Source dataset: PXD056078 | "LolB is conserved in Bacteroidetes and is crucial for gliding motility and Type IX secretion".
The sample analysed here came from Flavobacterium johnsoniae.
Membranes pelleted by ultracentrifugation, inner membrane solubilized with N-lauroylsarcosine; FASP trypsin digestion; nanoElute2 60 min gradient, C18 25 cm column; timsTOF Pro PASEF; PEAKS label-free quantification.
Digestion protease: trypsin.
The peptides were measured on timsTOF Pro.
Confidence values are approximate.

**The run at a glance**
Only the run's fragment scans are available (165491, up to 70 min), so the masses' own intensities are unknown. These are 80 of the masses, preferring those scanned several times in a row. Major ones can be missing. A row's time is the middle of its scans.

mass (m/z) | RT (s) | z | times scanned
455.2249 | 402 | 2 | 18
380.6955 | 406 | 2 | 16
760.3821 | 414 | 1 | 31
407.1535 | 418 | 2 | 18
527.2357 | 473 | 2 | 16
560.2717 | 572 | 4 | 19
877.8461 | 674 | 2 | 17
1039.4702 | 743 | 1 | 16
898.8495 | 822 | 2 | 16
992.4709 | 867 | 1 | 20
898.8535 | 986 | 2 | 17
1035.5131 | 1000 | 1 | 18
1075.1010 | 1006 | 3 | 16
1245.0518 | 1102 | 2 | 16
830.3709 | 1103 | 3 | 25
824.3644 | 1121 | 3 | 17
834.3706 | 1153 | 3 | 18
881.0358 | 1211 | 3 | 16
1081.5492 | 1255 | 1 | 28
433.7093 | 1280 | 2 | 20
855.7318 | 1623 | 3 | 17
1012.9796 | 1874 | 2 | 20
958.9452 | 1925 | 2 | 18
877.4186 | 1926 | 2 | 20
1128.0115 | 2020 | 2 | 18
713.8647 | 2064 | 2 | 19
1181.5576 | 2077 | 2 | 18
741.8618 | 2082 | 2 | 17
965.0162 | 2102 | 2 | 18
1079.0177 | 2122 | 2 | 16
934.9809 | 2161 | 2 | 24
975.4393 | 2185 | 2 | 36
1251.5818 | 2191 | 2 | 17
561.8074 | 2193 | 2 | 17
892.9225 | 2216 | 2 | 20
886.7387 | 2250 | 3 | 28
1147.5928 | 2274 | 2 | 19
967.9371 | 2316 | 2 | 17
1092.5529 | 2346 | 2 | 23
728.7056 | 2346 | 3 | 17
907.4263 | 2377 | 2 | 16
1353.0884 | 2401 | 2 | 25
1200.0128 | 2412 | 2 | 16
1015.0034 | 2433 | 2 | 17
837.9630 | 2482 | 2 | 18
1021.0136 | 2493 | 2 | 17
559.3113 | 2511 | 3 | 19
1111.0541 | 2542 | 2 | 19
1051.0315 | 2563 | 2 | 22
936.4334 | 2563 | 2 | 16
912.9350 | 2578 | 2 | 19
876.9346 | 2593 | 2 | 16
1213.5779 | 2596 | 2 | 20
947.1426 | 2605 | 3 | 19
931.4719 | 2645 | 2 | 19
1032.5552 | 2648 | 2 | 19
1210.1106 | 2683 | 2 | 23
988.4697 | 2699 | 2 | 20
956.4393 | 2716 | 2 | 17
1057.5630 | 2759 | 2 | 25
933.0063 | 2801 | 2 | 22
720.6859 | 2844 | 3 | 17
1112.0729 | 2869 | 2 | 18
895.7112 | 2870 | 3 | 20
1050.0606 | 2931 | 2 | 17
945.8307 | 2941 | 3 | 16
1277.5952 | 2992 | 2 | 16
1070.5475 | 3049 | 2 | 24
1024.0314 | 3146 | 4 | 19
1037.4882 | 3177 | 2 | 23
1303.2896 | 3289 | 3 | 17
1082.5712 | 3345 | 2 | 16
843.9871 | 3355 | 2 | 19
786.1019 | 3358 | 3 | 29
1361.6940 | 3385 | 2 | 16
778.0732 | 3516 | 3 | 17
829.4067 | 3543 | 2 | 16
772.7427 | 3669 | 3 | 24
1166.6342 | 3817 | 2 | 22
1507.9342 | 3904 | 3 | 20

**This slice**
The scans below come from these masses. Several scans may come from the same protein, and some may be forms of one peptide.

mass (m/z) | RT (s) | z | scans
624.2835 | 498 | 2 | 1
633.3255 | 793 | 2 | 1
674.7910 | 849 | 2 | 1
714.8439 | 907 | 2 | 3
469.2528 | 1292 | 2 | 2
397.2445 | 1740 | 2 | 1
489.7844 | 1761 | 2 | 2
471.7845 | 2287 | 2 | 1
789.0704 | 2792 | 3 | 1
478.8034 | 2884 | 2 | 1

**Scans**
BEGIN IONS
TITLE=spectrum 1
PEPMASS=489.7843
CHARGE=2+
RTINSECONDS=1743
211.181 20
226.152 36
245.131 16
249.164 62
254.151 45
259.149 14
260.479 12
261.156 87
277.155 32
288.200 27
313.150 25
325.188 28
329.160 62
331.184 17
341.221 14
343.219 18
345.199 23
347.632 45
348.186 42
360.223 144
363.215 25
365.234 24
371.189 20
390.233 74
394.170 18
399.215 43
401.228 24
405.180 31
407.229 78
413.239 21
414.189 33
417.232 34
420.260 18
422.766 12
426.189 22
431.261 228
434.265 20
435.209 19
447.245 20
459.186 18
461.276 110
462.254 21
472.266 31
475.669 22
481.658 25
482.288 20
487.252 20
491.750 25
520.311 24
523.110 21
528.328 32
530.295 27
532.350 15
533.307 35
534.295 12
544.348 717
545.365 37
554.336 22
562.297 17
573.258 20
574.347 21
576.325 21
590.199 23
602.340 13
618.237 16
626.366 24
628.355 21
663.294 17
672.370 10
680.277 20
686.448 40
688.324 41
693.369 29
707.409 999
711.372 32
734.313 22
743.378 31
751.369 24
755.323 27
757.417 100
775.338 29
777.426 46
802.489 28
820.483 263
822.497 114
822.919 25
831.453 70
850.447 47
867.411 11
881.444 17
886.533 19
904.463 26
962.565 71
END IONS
Identified fragments:
* 261.156 = y2 +NK
* 360.223 = y3 +V
* 431.261 = y4 +A
* 544.348 = y5 +L
* 707.409 = y6 +Y
* 820.483 = y7 +L
* 461.276 = y8^2+ +T
* 254.151 = b3-H2O
* 530.295 = b5-H2O
* 277.155 = LY internal
Likeliest peptide: GTLYLAVNK
Confidence in the match: secure
Protein: Tetratricopeptide TPR_2 repeat protein (Fjoh_2585, A5FGQ1)

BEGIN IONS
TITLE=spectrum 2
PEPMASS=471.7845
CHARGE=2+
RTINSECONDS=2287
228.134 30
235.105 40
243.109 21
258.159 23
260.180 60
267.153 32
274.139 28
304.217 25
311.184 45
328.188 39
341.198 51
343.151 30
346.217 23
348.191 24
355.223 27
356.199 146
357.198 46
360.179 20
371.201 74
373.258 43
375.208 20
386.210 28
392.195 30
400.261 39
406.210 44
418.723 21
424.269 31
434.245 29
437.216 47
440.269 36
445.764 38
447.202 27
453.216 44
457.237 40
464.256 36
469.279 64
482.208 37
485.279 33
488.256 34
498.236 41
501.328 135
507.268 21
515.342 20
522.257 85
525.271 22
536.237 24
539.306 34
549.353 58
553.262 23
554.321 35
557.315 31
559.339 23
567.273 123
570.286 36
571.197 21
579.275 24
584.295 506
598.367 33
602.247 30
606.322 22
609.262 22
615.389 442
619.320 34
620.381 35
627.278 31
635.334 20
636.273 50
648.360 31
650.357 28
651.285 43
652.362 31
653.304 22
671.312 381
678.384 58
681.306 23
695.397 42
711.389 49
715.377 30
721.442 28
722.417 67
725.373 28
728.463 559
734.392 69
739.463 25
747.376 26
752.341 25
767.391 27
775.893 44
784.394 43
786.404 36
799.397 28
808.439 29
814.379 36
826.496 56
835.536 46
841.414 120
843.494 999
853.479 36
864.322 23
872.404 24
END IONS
Identified fragments:
* 615.389 = y5
* 728.463 = y6 +L
* 843.494 = y7 +D
* 328.188 = b3 +VDL
* 570.286 = b5 +NQ
* 598.367 = y5-NH3
* 553.262 = b5-NH3
* 469.279 = LNQI internal
Likeliest peptide: VDLNQILK
Confidence in the match: probable
Protein: histidine kinase (Fjoh_3936, A5FCX0)

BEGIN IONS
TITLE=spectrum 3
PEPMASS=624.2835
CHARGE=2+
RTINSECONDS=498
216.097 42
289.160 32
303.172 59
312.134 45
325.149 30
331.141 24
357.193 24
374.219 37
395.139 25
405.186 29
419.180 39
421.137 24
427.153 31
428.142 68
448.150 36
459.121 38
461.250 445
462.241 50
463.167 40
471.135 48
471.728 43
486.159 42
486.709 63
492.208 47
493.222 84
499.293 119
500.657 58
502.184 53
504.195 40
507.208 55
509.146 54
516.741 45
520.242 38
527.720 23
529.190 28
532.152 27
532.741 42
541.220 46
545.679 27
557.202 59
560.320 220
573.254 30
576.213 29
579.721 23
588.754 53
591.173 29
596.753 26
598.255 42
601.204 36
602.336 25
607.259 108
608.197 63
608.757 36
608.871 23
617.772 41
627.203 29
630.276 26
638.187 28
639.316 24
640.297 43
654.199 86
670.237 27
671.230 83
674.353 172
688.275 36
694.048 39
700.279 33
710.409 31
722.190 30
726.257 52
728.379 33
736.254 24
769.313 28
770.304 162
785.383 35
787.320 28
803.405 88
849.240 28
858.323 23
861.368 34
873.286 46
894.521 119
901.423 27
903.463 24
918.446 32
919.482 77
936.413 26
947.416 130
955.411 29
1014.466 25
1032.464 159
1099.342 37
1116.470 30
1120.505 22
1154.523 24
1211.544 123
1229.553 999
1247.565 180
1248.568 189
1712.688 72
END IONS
Identified fragments:
* 303.172 = y2 +QR
* 374.219 = y3 +A
* 461.250 = y4 +S
* 560.320 = y5 +V
* 674.353 = y6 +N
* 803.405 = y7 +E
* 1032.464 = y9 +ND
* 516.741 = y9^2+
* 216.097 = b2 +QS
* 787.320 = b7
* 357.193 = y3-NH3
* 785.383 = y7-H2O
* 1014.466 = y9-H2O
* 312.134 = b3-H2O
* 427.153 = b4-H2O
* 428.142 = b4-NH3
* 670.237 = b6-H2O
* 671.230 = b6-NH3
* 769.313 = b7-H2O
* 770.304 = b7-NH3
* 1247.565 = precursor
* 1248.568 = precursor isotope
Likeliest peptide: QSNDENVSAQR
Confidence in the match: secure
Protein: histidine kinase (Fjoh_3936, A5FCX0)

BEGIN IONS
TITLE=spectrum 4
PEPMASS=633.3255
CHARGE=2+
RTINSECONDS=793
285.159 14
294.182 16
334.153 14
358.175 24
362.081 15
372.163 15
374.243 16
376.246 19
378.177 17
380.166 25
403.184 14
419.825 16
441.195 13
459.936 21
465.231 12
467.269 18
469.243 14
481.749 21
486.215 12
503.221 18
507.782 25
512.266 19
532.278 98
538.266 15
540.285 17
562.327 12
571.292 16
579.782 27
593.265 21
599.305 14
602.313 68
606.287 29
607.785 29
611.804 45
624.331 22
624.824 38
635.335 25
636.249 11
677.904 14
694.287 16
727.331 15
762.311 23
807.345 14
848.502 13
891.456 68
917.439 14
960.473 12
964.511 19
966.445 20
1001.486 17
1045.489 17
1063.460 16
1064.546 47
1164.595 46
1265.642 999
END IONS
Identified fragments:
* 374.243 = y3 +NIK
* 891.456 = y7
* 481.749 = y8^2+ +A
* 532.278 = y9^2+ +T
* 1164.595 = y10 +T
* 486.215 = b5-H2O
* 624.331 = precursor-H2O^2+
* 1265.642 = precursor
Likeliest peptide: TTTAEMKENIK
Confidence in the match: probable
Protein: histidine kinase (Fjoh_3936, A5FCX0)

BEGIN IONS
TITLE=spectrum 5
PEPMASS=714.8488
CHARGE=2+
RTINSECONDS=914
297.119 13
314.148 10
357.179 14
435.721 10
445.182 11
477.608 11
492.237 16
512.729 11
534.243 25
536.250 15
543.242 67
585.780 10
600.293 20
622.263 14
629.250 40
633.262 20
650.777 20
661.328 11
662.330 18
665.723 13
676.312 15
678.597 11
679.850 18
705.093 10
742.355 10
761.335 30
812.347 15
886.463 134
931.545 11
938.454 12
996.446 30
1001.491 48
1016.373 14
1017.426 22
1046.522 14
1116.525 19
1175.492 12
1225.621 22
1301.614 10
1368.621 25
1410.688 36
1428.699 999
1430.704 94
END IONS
Identified fragments:
* 661.328 = y6
* 886.463 = y8 +PK
* 1001.491 = y9 +D
* 543.242 = b5
* 492.237 = y9-H2O^2+
* 1225.621 = y11-H2O
* 297.119 = b3-H2O
* 1428.699 = precursor
Likeliest peptide: ANELDPKNDDVAK
Confidence in the match: probable
Protein: Tetratricopeptide TPR_2 repeat protein (Fjoh_2585, A5FGQ1)

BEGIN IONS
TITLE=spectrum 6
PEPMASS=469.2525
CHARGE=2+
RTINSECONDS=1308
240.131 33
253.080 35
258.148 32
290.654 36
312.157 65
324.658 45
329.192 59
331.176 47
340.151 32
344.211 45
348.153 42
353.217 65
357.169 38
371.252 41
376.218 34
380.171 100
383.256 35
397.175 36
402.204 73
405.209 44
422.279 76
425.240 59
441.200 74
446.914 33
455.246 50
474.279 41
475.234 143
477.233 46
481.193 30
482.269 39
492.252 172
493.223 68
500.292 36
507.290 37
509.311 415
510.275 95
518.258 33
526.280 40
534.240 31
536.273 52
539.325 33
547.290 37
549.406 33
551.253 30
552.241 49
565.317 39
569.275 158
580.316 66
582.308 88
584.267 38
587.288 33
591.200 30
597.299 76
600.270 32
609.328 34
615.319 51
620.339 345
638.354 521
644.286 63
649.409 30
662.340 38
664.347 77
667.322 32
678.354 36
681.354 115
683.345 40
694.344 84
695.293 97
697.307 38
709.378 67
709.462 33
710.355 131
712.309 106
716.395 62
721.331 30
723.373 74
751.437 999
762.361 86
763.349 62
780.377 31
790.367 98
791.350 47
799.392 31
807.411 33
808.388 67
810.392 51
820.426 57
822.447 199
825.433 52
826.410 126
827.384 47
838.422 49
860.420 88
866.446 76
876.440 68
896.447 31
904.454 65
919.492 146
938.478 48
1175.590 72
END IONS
Identified fragments: no assignments
Likeliest peptide: none found

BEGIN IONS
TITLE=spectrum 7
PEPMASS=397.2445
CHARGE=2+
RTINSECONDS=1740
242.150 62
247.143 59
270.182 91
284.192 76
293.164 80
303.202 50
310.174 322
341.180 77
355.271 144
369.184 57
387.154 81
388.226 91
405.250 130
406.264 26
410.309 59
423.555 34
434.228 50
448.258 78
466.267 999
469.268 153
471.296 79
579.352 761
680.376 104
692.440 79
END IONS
Identified fragments:
* 310.174 = y2 +YK
* 466.267 = y4 +GV
* 579.352 = y5 +L
* 692.440 = y6 +L
* 448.258 = y4-H2O
* 270.182 = LGV internal
Likeliest peptide: TLLGVYK
Confidence in the match: secure
Protein: Tetratricopeptide TPR_2 repeat protein (Fjoh_2585, A5FGQ1)

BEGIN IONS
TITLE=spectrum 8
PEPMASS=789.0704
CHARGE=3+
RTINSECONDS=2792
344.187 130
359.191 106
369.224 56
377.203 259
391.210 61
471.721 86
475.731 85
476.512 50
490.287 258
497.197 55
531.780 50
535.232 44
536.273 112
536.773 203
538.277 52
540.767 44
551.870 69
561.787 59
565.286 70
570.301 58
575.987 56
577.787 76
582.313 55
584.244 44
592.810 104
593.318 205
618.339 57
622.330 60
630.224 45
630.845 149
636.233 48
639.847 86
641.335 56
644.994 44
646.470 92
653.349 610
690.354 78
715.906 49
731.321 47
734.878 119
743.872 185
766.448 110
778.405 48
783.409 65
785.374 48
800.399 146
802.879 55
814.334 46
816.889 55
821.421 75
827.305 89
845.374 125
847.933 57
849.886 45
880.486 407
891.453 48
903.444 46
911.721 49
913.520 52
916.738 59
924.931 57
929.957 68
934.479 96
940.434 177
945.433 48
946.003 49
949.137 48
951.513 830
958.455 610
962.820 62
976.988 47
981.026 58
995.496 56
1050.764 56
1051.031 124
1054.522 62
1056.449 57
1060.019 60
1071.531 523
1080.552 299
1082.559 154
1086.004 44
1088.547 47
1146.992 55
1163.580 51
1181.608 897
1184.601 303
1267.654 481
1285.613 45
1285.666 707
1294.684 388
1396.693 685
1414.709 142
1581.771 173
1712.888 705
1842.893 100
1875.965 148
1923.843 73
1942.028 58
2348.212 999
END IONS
Identified fragments:
* 377.203 = y3 +ETK
* 490.287 = y4 +L
* 653.349 = y5 +Y
* 766.448 = y6 +L
* 880.486 = y7 +N
* 951.513 = y8 +A
* 1080.552 = y9 +E
* 1181.608 = y10 +T
* 1294.684 = y11 +L
* 344.187 = b3 +KTN
* 845.374 = b8
* 958.455 = b9 +L
* 1071.531 = b10 +I
* 536.273 = b10^2+
* 1184.601 = b11 +L
* 592.810 = b11^2+
* 1285.666 = b12 +T
* 1414.709 = b13 +E
* 800.399 = b15^2+ +AN
* 1712.888 = b16 +L
* 1875.965 = b17 +Y
* 359.191 = y3-H2O
* 934.479 = y8-NH3
* 531.780 = y9-H2O^2+
* 1163.580 = y10-H2O
* 1060.019 = y19-NH3^2+
* 940.434 = b9-H2O
* 1054.522 = b10-NH3
* 1267.654 = b12-H2O
* 1396.693 = b13-H2O
* 1581.771 = b15-H2O
* 847.933 = b16-H2O^2+
* 929.957 = b17-NH3^2+
* 1051.031 = b19-NH3^2+
* 783.409 = precursor-NH3^3+
Likeliest peptide: KTNPDDSSLILTEANLYLETK
Confidence in the match: secure
Protein: Tetratricopeptide TPR_2 repeat protein (Fjoh_2585, A5FGQ1)

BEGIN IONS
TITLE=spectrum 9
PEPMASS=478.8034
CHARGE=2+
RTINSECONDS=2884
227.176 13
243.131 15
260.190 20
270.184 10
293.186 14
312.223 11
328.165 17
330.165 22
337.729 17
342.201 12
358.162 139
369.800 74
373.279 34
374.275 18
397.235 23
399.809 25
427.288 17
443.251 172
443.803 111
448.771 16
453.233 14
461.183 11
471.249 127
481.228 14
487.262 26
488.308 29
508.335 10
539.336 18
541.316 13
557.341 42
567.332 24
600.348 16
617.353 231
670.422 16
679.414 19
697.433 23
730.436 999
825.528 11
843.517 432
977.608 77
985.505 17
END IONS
Identified fragments:
* 373.279 = y3 +ILK
* 488.308 = y4 +D
* 617.353 = y5 +E
* 730.436 = y6 +L
* 843.517 = y7 +L
* 227.176 = b2 +IL
* 342.201 = DIL internal
* 358.162 = LED internal
* 471.249 = LLED internal
Likeliest peptide: ILLEDILK
Confidence in the match: secure
Protein: histidine kinase (Fjoh_3936, A5FCX0)

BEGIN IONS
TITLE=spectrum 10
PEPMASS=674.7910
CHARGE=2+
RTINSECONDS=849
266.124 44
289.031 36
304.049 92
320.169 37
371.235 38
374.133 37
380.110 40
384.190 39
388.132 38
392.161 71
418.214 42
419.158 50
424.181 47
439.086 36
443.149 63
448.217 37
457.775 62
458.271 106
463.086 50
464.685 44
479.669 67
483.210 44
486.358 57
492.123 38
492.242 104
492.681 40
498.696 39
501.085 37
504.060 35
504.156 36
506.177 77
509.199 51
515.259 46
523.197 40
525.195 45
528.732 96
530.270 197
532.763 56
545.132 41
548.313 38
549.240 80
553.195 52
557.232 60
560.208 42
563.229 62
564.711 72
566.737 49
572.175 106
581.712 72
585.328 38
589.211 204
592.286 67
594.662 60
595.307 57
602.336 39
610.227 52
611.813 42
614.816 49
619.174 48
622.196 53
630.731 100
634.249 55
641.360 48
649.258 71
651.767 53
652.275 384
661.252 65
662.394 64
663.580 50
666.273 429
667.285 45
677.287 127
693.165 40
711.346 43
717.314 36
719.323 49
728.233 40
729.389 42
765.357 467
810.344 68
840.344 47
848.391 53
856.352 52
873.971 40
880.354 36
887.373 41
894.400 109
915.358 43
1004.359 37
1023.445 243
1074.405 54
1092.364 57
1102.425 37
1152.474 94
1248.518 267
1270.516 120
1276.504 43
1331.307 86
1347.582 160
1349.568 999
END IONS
Identified fragments: no assignments
Likeliest peptide: not identified

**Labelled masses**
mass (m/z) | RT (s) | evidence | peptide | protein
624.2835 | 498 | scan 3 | QSNDENVSAQR | histidine kinase (A5FCX0)
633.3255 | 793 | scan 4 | TTTAEMKENIK | histidine kinase (A5FCX0)
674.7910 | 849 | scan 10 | unlabelled | -
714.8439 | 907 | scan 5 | ANELDPKNDDVAK | Tetratricopeptide TPR_2 repeat protein (A5FGQ1)
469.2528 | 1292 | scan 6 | unlabelled | -
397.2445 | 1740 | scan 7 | TLLGVYK | Tetratricopeptide TPR_2 repeat protein (A5FGQ1)
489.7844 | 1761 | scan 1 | GTLYLAVNK | Tetratricopeptide TPR_2 repeat protein (A5FGQ1)
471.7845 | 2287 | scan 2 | VDLNQILK | histidine kinase (A5FCX0)
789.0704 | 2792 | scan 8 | KTNPDDSSLILTEANLYLETK | Tetratricopeptide TPR_2 repeat protein (A5FGQ1)
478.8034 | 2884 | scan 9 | ILLEDILK | histidine kinase (A5FCX0)

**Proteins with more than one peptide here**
- Scans 1, 5, 7 and 8: 4 peptides of Tetratricopeptide TPR_2 repeat protein (Fjoh_2585, A5FGQ1). These scans cover residues 187-195, 259-279 and 388-407 of its 424 residues.
- Scans 2, 3, 4 and 9: 4 peptides of histidine kinase (Fjoh_3936, A5FCX0). These scans cover residues 314-324, 576-583 and 597-615 of its 757 residues.